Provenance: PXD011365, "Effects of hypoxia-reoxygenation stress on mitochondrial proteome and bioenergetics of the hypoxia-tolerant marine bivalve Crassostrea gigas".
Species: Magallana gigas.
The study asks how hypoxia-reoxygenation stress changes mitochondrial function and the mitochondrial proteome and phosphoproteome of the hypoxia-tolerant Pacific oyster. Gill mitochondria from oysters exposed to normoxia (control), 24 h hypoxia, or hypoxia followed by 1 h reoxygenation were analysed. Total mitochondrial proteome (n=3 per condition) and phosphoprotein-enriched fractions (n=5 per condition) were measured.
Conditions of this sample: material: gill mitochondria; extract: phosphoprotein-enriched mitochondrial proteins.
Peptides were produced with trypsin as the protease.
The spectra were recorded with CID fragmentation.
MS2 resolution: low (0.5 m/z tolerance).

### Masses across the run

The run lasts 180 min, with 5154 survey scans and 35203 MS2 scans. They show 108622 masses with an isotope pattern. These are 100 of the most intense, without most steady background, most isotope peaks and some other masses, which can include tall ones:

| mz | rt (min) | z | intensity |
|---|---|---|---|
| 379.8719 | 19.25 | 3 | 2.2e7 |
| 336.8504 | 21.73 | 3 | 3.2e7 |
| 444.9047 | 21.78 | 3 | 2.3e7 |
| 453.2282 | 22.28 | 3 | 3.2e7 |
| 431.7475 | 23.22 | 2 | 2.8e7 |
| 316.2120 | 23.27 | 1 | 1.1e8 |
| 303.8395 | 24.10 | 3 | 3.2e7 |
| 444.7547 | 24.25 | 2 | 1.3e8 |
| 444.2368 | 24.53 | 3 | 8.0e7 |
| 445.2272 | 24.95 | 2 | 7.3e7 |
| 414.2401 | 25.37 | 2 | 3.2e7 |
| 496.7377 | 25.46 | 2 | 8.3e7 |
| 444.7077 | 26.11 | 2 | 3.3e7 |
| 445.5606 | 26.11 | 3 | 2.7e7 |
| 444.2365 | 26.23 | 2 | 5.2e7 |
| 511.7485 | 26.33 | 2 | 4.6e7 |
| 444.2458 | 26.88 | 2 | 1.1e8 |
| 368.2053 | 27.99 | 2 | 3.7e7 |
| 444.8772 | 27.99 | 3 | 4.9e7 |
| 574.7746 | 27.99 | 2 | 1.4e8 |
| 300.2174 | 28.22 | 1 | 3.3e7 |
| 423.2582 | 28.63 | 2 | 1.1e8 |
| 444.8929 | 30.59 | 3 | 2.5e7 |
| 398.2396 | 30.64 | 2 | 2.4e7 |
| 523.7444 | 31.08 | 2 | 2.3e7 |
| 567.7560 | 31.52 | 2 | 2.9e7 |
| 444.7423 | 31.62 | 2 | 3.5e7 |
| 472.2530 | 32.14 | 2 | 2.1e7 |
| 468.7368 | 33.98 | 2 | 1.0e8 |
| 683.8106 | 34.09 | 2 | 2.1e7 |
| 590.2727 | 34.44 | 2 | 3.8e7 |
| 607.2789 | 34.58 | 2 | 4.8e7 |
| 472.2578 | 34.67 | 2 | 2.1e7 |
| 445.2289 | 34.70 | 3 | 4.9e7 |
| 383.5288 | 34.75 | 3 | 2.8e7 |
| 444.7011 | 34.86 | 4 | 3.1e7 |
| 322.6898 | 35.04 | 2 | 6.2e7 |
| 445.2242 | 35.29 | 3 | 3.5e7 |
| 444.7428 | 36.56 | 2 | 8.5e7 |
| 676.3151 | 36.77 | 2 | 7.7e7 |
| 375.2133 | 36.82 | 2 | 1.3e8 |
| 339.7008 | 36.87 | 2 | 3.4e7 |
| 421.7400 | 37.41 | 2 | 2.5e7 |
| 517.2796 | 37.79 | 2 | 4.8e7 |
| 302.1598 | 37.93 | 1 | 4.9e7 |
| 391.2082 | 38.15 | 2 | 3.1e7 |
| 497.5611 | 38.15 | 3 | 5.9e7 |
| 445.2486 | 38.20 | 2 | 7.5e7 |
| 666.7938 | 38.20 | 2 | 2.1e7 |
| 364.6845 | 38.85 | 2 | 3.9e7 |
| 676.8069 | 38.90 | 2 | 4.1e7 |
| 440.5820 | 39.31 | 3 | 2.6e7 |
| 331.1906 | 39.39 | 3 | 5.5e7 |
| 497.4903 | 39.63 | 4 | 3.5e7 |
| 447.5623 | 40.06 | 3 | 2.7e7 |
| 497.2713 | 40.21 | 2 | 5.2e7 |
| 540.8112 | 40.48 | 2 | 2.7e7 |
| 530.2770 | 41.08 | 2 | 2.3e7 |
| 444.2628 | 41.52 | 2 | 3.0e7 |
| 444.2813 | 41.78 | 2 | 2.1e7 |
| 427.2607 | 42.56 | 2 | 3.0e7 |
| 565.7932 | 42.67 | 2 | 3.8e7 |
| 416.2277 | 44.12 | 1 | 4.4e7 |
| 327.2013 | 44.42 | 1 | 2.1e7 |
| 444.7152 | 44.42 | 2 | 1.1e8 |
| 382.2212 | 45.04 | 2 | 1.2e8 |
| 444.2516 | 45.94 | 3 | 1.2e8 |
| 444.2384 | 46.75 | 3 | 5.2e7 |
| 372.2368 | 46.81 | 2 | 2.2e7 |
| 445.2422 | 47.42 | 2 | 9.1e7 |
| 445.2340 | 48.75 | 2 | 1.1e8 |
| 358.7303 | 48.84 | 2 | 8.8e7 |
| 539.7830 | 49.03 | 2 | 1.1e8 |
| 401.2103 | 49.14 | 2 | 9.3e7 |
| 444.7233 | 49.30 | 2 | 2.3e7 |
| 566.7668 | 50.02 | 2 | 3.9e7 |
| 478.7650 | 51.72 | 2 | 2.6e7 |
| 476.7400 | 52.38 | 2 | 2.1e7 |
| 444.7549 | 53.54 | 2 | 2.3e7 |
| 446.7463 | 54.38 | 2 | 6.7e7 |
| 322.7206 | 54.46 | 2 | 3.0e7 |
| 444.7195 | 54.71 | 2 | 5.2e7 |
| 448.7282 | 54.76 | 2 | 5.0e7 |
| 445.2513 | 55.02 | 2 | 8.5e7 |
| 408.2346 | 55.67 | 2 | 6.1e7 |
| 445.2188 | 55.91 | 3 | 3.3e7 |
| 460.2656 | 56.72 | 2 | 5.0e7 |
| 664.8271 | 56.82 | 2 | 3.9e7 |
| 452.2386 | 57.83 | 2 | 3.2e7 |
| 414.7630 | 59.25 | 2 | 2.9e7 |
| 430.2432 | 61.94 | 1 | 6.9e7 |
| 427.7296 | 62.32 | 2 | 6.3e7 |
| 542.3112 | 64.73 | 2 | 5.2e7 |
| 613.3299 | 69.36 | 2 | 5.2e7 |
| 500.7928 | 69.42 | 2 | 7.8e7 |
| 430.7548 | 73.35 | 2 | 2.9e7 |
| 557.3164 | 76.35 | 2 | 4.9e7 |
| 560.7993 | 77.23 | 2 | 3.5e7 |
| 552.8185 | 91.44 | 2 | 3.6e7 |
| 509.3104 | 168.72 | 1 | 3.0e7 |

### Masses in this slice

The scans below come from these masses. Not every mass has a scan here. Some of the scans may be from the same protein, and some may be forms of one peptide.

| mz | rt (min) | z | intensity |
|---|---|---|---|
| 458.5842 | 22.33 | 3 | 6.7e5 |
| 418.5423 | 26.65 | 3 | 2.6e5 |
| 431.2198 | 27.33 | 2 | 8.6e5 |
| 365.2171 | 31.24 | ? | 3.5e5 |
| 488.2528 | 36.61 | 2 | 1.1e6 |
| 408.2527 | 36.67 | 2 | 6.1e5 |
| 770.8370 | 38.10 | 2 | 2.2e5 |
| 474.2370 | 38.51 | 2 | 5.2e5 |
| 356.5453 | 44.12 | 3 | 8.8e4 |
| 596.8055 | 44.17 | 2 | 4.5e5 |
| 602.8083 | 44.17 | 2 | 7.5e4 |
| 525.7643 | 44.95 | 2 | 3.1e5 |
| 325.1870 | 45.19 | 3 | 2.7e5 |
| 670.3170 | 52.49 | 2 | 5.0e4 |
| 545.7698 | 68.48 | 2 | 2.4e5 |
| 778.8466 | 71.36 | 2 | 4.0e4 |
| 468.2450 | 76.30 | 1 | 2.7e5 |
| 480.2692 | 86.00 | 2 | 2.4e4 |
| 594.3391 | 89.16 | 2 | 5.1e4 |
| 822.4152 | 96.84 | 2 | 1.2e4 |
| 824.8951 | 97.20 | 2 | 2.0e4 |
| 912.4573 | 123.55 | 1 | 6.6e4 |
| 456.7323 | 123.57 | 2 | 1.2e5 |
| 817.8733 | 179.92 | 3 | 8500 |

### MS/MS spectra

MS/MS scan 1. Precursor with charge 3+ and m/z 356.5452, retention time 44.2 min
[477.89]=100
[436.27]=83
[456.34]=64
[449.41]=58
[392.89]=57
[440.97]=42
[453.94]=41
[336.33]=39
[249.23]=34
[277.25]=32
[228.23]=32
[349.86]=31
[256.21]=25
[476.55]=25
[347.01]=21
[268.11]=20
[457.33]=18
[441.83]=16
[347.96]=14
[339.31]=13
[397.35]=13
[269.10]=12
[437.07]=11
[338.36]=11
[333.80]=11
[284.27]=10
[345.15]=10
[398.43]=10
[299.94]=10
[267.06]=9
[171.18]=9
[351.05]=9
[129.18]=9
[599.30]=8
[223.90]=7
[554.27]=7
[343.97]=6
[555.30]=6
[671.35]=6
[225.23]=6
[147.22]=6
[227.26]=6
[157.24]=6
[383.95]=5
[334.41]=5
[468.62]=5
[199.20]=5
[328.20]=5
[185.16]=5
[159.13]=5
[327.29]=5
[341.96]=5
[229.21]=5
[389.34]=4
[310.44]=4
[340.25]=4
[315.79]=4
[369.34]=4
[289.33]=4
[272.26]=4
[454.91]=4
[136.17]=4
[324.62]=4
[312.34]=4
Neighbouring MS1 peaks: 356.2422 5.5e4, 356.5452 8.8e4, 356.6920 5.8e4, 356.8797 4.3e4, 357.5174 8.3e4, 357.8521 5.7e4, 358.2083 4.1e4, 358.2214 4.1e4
Candidate: LGILGSVHSGK
Confidence: 85%
Close rivals: something else (confidence 15%)
Matched peaks: y1 147.22, y7 671.35, y7++ 336.33, y8++ 392.89, y9++ 449.41, y10++ 477.89, b2 171.18, b3 284.27, b4 397.35, b8++ 389.34, y1-H2O 129.18, a3 256.21

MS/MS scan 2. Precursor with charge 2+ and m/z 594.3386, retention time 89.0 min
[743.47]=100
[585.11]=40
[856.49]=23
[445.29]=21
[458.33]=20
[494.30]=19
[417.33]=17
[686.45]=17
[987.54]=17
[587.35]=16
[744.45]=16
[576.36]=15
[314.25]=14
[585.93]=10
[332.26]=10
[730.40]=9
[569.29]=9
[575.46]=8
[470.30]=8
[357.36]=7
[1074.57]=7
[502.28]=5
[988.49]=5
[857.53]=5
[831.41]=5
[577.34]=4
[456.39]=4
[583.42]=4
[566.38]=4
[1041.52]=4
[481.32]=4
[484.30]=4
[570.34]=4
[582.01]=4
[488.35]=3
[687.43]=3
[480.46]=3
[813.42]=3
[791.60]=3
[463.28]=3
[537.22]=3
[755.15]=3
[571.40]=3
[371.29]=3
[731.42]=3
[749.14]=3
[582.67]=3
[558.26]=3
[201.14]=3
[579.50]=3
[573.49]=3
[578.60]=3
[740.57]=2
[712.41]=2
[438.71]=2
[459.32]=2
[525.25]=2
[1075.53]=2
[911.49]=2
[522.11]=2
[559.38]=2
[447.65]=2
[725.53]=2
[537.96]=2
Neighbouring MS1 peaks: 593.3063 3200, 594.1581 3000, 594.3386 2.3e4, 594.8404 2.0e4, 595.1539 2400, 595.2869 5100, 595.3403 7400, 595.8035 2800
Candidate: ISMIGVETPLK
Confidence: 99%
Matched peaks: y3 357.36, y4 458.33, y5 587.35, y6 686.45, y7 743.47, y8 856.49, y9 987.54, y9++ 494.30, y10 1074.57, b2 201.14, b3 332.26, b4 445.29, b5 502.28, b7 730.40, b8 831.41, b10 1041.52, y5-H2O 569.29, y7-H2O 725.53, b3-H2O 314.25, b5-H2O 484.30, b6-H2O 583.42, b7-H2O 712.41, b8-H2O 813.42, a4 417.33, p-H2O++ 585.11, y4 iso1 459.32, y6 iso1 687.43, b7 iso1 731.42, y7 iso1 744.45, y8 iso1 857.53, y9 iso1 988.49, y10 iso1 1075.53

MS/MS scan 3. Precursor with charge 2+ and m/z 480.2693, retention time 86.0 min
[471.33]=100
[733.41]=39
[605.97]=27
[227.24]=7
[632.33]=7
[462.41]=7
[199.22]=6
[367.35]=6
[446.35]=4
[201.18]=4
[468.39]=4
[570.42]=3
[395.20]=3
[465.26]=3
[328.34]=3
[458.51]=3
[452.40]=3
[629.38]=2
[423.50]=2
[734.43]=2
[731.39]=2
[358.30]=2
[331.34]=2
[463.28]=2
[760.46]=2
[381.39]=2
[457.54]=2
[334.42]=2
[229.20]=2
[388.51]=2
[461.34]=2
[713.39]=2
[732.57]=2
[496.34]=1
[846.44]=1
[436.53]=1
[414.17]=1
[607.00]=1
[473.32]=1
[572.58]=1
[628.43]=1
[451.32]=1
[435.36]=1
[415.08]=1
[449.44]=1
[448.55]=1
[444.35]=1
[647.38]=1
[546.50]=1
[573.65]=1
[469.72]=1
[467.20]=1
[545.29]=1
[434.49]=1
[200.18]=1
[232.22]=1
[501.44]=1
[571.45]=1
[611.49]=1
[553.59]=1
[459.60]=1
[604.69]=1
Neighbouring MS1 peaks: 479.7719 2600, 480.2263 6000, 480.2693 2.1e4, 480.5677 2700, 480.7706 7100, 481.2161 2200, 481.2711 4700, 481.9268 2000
Candidate: ILTWDVGR
Confidence: 90%
Matched peaks: y4 446.35, y5 632.33, y6 733.41, y6++ 367.35, b2 227.24, b3 328.34, b5 629.38, a2 199.22, p-H2O++ 471.33, y6 iso1 734.43

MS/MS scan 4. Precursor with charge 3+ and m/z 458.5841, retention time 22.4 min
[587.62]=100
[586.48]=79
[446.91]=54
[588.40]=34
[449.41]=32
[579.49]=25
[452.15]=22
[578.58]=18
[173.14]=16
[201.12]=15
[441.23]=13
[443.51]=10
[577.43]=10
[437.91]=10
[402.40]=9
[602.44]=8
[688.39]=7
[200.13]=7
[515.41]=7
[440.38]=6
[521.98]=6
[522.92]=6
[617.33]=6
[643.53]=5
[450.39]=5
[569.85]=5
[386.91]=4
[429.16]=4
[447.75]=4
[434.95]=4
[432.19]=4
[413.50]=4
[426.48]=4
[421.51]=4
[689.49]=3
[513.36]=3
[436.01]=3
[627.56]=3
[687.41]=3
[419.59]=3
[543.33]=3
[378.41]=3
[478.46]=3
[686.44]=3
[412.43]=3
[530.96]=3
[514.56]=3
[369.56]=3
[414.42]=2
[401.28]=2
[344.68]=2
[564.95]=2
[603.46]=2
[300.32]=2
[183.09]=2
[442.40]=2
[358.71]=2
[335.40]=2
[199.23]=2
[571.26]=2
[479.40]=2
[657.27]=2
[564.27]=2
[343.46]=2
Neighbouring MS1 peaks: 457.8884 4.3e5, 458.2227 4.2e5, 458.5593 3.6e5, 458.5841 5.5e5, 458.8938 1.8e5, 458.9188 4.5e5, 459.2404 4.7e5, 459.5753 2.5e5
Candidate: AQNKENSSLAALK
Confidence: 99%
Matched peaks: y5 515.41, y6 602.44, y11++ 587.62, b2 200.13, b5 571.26, y4 or y8++ 402.40, y6 iso1 603.46

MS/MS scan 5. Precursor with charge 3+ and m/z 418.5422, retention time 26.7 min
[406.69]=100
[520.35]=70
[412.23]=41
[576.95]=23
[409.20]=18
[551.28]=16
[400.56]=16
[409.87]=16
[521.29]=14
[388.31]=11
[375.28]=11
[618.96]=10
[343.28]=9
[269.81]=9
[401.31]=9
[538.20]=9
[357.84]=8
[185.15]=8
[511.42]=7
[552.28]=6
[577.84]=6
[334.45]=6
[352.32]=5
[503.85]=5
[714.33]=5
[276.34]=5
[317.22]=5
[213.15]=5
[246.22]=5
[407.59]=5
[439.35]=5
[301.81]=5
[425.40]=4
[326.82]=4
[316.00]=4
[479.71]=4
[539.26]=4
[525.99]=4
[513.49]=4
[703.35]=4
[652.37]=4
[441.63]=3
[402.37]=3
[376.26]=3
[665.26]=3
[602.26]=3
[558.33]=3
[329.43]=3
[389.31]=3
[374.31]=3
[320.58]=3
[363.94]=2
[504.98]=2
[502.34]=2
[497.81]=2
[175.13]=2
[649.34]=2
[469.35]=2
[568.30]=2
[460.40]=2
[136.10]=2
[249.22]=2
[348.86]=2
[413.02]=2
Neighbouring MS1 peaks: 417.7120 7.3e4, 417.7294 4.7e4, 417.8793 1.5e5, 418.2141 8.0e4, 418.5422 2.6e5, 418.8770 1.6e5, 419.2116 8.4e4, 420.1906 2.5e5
Candidate: QRDDSTYALGK
Confidence: 99%
Matched peaks: y3 317.22, y4 388.31, y5 551.28, y6 652.37, b5 602.26, b6 703.35, b6-H2O++ 343.28, Imm-Y 136.10, y4 iso1 389.31, y5 iso1 552.28

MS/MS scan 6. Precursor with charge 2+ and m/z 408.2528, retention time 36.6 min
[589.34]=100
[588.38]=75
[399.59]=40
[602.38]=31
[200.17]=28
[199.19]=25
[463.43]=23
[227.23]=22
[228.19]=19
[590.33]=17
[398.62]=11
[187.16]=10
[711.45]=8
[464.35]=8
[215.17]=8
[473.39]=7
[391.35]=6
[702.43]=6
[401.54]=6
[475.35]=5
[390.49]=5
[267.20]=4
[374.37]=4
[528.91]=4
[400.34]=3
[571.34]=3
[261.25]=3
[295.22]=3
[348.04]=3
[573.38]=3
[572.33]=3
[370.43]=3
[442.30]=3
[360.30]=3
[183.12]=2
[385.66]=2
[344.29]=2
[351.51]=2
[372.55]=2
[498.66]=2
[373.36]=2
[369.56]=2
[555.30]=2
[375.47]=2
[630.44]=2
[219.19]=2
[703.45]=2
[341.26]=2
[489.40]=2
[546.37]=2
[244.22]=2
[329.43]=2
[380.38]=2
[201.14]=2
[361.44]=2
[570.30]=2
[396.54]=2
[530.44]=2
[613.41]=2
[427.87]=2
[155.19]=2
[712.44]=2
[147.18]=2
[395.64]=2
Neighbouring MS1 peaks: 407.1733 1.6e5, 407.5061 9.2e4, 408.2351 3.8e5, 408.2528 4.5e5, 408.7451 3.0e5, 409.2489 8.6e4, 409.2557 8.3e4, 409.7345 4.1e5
Candidate: LNTLLNK
Confidence: 70%
Close rivals: KVDVLNK (confidence 10%); LLNTNLK (confidence 10%); something else (confidence 10%)
More than one peptide fits the precursor and some of the fragments.
Matched peaks under the best match: y2 261.25, y3 374.37, y5 588.38, y6 702.43, b4 442.30, y5-NH3 571.34, a2 200.17, p-H2O++ 399.59, y6 iso1 703.45

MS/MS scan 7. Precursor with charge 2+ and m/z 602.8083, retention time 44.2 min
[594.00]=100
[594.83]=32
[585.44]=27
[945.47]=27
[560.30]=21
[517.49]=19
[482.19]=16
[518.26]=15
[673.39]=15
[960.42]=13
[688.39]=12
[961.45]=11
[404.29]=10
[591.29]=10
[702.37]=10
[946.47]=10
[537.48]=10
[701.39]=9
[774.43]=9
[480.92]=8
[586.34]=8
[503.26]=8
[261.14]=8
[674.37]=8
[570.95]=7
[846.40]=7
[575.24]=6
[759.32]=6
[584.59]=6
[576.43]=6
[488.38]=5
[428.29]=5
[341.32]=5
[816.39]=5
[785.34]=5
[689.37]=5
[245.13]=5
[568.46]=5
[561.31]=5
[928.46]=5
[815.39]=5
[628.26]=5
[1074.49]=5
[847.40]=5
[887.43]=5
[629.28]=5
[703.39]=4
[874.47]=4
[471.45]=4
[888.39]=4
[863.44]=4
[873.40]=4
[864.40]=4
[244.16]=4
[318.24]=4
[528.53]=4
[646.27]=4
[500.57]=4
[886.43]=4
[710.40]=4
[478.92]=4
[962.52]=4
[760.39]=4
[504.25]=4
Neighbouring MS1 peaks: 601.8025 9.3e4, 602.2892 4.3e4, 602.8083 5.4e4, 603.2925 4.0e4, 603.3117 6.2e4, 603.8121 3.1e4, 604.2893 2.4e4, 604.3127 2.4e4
Candidate: MLNSAIM[+15.9949]SPPK
Confidence: 99%
Matched peaks: y2 244.16, y5 575.24, y6 688.39, y9 960.42, y9++ 480.92, y10++ 537.48, b2 245.13, b5 517.49, p-H2O++ 594.00, y6 iso1 689.37

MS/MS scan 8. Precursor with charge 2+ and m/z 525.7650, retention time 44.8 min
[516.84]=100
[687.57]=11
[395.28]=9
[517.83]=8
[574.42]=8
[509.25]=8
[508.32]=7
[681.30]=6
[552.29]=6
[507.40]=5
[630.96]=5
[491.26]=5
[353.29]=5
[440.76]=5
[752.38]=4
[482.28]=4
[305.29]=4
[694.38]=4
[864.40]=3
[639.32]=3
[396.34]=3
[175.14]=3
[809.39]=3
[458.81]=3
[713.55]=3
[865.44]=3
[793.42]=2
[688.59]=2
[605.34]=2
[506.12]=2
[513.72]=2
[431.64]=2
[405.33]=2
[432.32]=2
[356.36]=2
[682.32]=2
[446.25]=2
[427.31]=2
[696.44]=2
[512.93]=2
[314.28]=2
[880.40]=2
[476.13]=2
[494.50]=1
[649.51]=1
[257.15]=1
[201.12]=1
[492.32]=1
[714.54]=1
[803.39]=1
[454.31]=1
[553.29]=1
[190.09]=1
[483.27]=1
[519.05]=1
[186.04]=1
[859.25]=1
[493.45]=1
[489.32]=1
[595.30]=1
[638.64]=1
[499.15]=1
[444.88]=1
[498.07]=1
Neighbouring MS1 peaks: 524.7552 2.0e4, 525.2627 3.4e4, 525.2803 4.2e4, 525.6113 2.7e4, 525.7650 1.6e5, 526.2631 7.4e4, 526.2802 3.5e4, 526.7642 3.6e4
Candidate: VAQFSDVER
Confidence: 70%
Close rivals: something else (confidence 30%)
Matched peaks: y1 175.14, y5 605.34, y6 752.38, y7++ 440.76, p-H2O++ 516.84

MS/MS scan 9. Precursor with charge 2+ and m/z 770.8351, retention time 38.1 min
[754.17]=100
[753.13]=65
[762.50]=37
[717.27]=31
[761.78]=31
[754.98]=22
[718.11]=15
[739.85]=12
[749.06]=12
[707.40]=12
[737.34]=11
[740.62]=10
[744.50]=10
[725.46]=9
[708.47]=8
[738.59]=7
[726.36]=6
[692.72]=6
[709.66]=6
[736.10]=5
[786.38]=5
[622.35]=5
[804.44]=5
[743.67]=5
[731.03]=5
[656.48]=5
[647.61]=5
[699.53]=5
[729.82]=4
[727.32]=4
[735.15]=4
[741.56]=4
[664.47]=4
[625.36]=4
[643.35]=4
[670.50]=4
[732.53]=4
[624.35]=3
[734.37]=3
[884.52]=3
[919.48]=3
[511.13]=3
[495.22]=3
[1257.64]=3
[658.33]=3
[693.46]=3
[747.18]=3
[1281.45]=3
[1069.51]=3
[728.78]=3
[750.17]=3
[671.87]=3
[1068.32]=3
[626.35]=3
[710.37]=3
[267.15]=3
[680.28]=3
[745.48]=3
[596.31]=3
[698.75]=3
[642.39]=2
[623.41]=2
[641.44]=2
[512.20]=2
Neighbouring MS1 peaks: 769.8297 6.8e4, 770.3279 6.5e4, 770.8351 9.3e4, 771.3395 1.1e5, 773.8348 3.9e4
Candidate: none found

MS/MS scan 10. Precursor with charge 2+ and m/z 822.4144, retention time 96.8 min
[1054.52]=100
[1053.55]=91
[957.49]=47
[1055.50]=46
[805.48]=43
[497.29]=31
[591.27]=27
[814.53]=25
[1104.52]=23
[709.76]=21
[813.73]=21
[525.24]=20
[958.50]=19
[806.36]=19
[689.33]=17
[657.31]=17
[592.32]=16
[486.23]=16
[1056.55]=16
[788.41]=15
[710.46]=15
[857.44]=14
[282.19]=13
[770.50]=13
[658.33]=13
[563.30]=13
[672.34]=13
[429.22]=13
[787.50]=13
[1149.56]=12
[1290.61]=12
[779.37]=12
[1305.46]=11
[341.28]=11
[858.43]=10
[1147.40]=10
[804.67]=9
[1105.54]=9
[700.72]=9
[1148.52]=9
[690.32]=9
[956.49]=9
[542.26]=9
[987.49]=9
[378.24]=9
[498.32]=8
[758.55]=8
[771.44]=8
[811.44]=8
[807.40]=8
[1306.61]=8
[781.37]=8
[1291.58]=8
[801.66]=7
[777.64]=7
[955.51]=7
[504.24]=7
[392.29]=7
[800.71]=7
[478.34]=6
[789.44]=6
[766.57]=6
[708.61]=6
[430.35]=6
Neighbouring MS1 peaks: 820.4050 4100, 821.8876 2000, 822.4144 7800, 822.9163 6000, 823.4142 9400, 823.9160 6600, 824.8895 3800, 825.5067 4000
Candidate: AQDYIPVSLC[+57.0215]PPGAR
Confidence: 99%
Matched peaks: y5 497.29, y6 657.31, y8 857.44, y8++ 429.22, y9 956.49, y10 1053.55, b4 478.34, b5 591.27, b7 787.50, b9 987.49, b10 1147.40, a5 563.30, y5 iso1 498.32, y8 iso1 858.43, b10 iso1 1148.52

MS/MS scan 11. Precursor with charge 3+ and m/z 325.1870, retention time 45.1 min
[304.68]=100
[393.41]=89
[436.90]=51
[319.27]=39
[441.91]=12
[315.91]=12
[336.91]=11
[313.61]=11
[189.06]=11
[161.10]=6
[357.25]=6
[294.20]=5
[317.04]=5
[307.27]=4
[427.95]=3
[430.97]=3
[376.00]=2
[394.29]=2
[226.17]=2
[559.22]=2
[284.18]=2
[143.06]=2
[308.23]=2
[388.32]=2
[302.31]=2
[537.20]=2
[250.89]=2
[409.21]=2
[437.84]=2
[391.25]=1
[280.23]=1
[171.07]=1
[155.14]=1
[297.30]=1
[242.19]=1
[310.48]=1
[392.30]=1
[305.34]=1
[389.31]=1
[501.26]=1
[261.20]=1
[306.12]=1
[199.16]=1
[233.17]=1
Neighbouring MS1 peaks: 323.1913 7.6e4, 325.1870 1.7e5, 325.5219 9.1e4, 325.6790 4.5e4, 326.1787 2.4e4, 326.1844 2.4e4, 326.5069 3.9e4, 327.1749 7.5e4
Candidate: TSLLQHFK
Confidence: 99%
Matched peaks: y2 294.20, y4 559.22, y5++ 336.91, y6++ 393.41, y7++ 436.90, b2 189.06, b3-H2O 284.18, a2 161.10, p-H2O+++ 319.27

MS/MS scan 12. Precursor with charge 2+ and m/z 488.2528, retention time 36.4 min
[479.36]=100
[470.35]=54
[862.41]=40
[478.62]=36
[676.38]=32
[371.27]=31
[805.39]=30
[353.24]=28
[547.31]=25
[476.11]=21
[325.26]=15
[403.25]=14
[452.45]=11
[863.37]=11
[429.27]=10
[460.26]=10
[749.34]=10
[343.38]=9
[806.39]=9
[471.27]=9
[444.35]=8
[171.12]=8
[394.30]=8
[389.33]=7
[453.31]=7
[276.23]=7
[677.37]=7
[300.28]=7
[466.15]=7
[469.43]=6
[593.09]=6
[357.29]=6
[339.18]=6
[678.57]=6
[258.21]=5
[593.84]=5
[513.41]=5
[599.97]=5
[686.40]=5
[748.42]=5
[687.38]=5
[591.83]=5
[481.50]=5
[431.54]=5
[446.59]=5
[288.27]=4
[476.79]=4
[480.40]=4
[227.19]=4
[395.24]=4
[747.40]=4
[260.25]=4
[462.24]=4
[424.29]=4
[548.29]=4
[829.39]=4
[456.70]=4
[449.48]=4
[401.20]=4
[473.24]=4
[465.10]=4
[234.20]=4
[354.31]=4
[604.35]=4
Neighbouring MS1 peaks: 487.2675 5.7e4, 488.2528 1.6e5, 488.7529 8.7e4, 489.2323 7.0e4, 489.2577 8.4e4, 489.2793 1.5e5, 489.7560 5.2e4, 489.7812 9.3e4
Candidate: LGEESALEK
Confidence: 99%
Matched peaks: y2 276.23, y3 389.33, y4 460.26, y5 547.31, y6 676.38, y7 805.39, y7++ 403.25, y8 862.41, b2 171.12, b3 300.28, b4 429.27, b8 829.39, y2-H2O 258.21, y3-H2O 371.27, a4 401.20, p-H2O++ 479.36, y5 iso1 548.29, y6 iso1 677.37, y7 iso1 806.39, y8 iso1 863.37

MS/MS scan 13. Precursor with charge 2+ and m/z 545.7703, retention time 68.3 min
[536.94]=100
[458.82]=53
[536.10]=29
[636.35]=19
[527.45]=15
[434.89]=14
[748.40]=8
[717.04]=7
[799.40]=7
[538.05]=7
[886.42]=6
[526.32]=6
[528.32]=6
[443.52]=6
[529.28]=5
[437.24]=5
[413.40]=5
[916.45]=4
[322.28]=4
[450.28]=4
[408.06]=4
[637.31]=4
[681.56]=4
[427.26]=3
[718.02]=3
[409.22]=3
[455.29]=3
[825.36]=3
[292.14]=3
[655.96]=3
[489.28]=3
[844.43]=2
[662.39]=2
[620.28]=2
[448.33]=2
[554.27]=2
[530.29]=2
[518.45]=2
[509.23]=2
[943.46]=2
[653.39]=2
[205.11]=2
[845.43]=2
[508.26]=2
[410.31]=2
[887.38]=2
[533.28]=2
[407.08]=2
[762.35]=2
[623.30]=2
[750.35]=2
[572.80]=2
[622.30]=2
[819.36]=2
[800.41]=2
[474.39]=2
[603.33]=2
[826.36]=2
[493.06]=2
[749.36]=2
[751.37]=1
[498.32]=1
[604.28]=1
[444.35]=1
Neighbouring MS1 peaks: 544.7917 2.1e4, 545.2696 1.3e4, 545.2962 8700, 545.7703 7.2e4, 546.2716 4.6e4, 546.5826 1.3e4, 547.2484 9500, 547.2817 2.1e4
Candidate: FGSYVSQFR
Confidence: 99%
Matched peaks: y2 322.28, y3 450.28, y5 636.35, y6 799.40, y7 886.42, y8 943.46, b2 205.11, b3 292.14, b4 455.29, b5 554.27, b8 916.45, y7-H2O++ 434.89, b4-H2O 437.24, p-H2O++ 536.94, y5 iso1 637.31, y6 iso1 800.41, y7 iso1 887.38

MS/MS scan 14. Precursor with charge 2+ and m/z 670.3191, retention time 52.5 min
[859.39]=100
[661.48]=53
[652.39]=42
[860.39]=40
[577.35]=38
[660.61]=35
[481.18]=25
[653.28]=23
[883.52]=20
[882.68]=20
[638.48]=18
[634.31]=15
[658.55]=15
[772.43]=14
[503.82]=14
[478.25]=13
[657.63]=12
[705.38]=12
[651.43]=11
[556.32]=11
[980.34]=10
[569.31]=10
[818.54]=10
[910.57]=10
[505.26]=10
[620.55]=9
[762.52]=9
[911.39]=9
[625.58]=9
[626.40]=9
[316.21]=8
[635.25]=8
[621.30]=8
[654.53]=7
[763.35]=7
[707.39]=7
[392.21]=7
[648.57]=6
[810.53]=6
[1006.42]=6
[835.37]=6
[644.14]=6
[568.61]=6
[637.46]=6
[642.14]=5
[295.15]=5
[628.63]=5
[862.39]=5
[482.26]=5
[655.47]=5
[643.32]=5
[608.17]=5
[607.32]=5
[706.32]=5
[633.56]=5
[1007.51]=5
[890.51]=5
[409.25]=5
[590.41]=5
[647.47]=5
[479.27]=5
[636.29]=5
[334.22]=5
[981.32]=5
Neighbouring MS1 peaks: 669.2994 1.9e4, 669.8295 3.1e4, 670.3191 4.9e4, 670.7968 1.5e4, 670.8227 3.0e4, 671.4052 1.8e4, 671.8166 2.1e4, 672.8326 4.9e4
Candidate: VSFM[+15.9949]PGQVSESR
Confidence: 99%
Matched peaks: y4 478.25, y5 577.35, y6 705.38, y7 762.52, y8 859.39, y9 1006.42, y9++ 503.82, b3 334.22, b4 481.18, b7 763.35, b8 862.39, b3-H2O 316.21, a6 607.32, p-H2O++ 661.48, y4 iso1 479.27, b4 iso1 482.26, y6 iso1 706.32, y8 iso1 860.39, y9 iso1 1007.51

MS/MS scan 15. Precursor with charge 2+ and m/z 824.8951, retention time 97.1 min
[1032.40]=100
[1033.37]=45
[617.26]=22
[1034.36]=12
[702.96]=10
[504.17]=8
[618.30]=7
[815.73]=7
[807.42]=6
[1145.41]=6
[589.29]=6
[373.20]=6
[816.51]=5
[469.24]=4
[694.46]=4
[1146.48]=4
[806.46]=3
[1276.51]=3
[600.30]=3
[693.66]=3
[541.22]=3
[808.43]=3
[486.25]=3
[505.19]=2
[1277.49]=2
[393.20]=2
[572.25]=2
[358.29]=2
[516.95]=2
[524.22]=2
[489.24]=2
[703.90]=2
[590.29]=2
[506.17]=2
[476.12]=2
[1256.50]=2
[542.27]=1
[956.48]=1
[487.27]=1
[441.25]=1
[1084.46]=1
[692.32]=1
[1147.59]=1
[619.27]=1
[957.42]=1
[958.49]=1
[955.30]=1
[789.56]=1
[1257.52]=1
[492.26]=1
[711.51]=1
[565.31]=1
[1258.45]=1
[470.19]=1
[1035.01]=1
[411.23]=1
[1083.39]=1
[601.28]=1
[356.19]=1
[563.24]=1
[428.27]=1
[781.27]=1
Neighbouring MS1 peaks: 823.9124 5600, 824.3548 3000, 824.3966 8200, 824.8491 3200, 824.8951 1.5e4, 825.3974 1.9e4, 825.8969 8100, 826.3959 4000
Candidate: LMQMIPNEEAVMSR
Confidence: 99%
Matched peaks: y3 393.20, y9 1032.40, y10 1145.41, y11 1276.51, y12++ 702.96, b3 373.20, b4 504.17, b5 617.26, b4-H2O 486.25, b5-NH3 600.30, a5 589.29, b4 iso1 505.19, b5-NH3 iso1 601.28, b5 iso1 618.30, y9 iso1 1033.37, y10 iso1 1146.48, y11 iso1 1277.49

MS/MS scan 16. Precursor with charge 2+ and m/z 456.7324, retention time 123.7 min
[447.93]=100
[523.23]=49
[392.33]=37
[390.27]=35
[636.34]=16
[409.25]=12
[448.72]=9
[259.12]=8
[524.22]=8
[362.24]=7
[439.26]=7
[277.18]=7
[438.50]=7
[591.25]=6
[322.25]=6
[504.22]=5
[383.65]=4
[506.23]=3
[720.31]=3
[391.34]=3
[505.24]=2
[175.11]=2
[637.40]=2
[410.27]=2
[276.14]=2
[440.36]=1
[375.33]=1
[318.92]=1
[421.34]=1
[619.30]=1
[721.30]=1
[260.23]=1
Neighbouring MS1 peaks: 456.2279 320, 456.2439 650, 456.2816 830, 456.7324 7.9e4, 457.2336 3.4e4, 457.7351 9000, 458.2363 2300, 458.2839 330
Candidate: [+42.0106]-SFLNSFR
Confidence: 99%
Matched peaks: y1 175.11, y2 322.25, y3 409.25, y4 523.23, y5 636.34, y6++ 392.33, b2 277.18, b3 390.27, b4 504.22, b5 591.25, y4-NH3 506.23, b2-H2O 259.12, b6-H2O 720.31, a3 362.24, p-H2O++ 447.93, b3 iso1 391.34, y3 iso1 410.27, y4 iso1 524.22, y5 iso1 637.40

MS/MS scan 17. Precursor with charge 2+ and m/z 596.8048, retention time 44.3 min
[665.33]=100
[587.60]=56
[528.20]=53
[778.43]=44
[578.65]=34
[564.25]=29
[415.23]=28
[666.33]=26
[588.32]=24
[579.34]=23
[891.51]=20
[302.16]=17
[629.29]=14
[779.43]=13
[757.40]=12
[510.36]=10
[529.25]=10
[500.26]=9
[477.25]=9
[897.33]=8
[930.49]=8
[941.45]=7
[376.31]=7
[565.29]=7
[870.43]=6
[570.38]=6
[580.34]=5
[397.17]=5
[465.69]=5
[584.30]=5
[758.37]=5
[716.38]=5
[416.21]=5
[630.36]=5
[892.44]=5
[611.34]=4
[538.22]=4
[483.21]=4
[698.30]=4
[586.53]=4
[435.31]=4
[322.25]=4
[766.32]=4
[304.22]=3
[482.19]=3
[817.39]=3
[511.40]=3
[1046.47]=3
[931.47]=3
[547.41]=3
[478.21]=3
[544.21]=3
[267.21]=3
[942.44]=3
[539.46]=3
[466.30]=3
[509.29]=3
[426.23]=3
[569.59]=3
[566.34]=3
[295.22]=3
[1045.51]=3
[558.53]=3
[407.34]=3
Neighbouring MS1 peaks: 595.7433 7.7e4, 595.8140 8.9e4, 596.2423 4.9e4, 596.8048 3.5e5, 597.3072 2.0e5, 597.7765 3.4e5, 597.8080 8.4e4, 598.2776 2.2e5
Candidate: DGELITSTTQK
Confidence: 99%
Matched peaks: y3 376.31, y4 477.25, y5 564.25, y6 665.33, y7 778.43, y8 891.51, b3 302.16, b4 415.23, b5 528.20, b6 629.29, b7 716.38, b8 817.39, b10 1046.47, b4-H2O 397.17, b6-H2O 611.34, b7-H2O 698.30, a5 500.26, p-H2O++ 587.60, b4 iso1 416.21, y4 iso1 478.21, b5 iso1 529.25, y5 iso1 565.29, b6 iso1 630.36, y6 iso1 666.33, y7 iso1 779.43, y8 iso1 892.44

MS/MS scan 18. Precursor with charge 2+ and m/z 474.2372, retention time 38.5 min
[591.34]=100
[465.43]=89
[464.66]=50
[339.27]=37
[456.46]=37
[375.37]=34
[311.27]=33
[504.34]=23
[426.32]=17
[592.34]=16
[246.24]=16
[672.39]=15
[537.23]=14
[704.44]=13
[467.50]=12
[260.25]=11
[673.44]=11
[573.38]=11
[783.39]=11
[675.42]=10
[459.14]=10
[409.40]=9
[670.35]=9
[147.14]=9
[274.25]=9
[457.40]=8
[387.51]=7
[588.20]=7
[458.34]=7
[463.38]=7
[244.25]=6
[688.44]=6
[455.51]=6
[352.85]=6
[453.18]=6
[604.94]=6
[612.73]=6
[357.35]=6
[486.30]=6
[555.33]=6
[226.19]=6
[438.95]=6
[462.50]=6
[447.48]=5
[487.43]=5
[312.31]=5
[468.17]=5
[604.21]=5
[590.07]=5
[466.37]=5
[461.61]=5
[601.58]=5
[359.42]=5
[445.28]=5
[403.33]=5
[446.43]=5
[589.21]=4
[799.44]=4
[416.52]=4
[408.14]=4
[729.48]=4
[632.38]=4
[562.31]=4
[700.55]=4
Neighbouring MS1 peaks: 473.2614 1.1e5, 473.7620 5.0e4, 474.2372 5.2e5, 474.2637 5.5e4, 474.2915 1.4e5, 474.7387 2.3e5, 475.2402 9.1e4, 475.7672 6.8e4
Candidate: ENISEDIK
Confidence: 99%
Matched peaks: y1 147.14, y2 260.25, y3 375.37, y4 504.34, y5 591.34, y6 704.44, b6 688.44, y4-H2O 486.30, b2-H2O 226.19, b3-H2O 339.27, b4-H2O 426.32, b5-H2O 555.33, b6-H2O 670.35, b7-H2O 783.39, b5 or y5-H2O 573.38, p-H2O++ 465.43, y5 iso1 592.34

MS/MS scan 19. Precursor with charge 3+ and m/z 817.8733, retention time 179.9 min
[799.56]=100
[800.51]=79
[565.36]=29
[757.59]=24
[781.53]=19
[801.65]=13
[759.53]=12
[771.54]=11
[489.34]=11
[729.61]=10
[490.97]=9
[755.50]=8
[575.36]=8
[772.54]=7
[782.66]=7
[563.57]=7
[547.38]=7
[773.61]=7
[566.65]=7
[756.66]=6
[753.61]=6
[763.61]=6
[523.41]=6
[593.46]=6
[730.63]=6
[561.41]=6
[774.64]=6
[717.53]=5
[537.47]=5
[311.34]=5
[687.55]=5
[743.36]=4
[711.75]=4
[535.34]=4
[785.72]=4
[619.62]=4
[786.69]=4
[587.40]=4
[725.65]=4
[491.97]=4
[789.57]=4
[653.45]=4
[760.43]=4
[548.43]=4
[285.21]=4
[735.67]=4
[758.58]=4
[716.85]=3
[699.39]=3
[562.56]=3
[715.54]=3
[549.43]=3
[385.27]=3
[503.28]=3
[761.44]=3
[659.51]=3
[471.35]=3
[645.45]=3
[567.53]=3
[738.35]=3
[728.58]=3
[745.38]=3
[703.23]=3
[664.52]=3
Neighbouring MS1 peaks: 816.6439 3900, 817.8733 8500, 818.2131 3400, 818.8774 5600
Candidate: none found

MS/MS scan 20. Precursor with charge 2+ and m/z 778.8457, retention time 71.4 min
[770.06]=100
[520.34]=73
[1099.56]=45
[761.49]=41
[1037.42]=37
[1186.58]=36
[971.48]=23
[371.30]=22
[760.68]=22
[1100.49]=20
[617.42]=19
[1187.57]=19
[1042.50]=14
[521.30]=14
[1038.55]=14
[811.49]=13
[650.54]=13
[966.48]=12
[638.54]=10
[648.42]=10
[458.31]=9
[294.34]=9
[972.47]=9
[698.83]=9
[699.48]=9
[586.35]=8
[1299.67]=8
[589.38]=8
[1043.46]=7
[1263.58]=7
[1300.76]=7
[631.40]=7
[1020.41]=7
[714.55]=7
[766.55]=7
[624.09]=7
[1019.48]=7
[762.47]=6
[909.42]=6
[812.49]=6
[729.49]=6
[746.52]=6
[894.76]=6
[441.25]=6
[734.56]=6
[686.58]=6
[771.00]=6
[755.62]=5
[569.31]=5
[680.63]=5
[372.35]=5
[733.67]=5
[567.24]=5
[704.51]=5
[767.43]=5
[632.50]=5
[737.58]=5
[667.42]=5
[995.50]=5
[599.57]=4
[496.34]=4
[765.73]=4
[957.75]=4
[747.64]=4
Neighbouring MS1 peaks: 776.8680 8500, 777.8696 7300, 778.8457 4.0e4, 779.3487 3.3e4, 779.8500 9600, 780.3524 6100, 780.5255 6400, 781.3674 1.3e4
Candidate: C[+57.0215]PLSGAC[+57.0215]YQPEFK
Confidence: 99%
Matched peaks: y2 294.34, y4 520.34, y5 648.42, y6 811.49, y7 971.48, y8 1042.50, y9 1099.56, y10 1186.58, y11 1299.67, y11++ 650.54, y12++ 698.83, b3 371.30, b4 458.31, b6 586.35, b8 909.42, b9 1037.42, b11 1263.58, y5-NH3 631.40, b4-NH3 441.25, b6-NH3 569.31, b9-H2O 1019.48, b9-NH3 1020.41, p-H2O++ 770.06, b3 iso1 372.35, y4 iso1 521.30, y6 iso1 812.49, y7 iso1 972.47, b9 iso1 1038.55, y8 iso1 1043.46, y9 iso1 1100.49, y10 iso1 1187.57, y11 iso1 1300.76

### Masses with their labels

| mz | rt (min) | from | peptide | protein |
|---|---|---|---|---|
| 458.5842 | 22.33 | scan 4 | AQNKENSSLAALK | Serine/threonine-protein kinase 10 (K1PC81) |
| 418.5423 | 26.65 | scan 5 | QRDDSTYALGK | SH2 domain-containing protein (A0A8W8IUA1) |
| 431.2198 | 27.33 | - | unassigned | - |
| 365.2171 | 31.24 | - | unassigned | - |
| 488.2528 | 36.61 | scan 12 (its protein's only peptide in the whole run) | LGEESALEK | Prominin-1 (K1PJ91) (rests on one peptide) |
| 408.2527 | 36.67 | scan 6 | LNTLLNK (uncertain) | - |
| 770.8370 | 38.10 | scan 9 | unassigned | - |
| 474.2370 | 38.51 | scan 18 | ENISEDIK | CD82 antigen (K1QZN2) |
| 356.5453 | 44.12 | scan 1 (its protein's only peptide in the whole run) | LGILGSVHSGK | Centaurin-gamma-1A (K1QPI3) (rests on one peptide) |
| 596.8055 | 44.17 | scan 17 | DGELITSTTQK | Serine/threonine-protein kinase 10 (K1PC81) |
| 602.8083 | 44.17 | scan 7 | MLNSAIM[+15.9949]SPPK | BTB/POZ domain-containing protein KCTD16 (K1QJV9) |
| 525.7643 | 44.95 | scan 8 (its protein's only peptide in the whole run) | VAQFSDVER (uncertain) | LRP2-binding protein (A0A8W8J0G0), if the peptide is right (rests on one peptide) |
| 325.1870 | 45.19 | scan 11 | TSLLQHFK | DZIP3-like HEPN domain-containing protein (A0A8W8JWX9) |
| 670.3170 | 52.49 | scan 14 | VSFM[+15.9949]PGQVSESR | UspA domain-containing protein (A0A8W8LQ90) |
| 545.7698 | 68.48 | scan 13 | FGSYVSQFR | SH2 domain-containing protein (A0A8W8IUA1) |
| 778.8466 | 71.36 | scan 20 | C[+57.0215]PLSGAC[+57.0215]YQPEFK | Coatomer subunit alpha (K1QET2) |
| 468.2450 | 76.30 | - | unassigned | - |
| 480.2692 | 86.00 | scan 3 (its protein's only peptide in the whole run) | ILTWDVGR | AP-3 complex subunit mu-1 (K1QQ89) (rests on one peptide) |
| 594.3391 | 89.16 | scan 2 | ISMIGVETPLK | Tissue alpha-L-fucosidase (A0A8W8NRB2) |
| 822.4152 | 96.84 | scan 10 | AQDYIPVSLC[+57.0215]PPGAR | DZIP3-like HEPN domain-containing protein (A0A8W8JWX9) |
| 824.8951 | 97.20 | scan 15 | LMQMIPNEEAVMSR | EH domain-containing protein 1 (K1PWB9) |
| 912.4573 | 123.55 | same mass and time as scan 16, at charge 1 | [+42.0106]-SFLNSFR | Serine/threonine-protein kinase 10 (K1PC81) |
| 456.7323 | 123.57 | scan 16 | [+42.0106]-SFLNSFR | Serine/threonine-protein kinase 10 (K1PC81) |
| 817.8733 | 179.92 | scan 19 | unassigned | - |

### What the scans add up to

- Scans 4, 16 and 17: 3 peptides of Serine/threonine-protein kinase 10 (CGI_10009786, K1PC81, Magallana gigas). These scans cover residues 2-8, 55-67 and 790-800 of its 1300 residues.
- Scans 5 and 13: 2 peptides of SH2 domain-containing protein (A0A8W8IUA1, Magallana gigas). These scans cover residues 29-37 and 644-654 of its 696 residues.
- Scans 10 and 11: 2 peptides of DZIP3-like HEPN domain-containing protein (A0A8W8JWX9, Magallana gigas). These scans cover residues 35-49 and 291-298 of its 802 residues.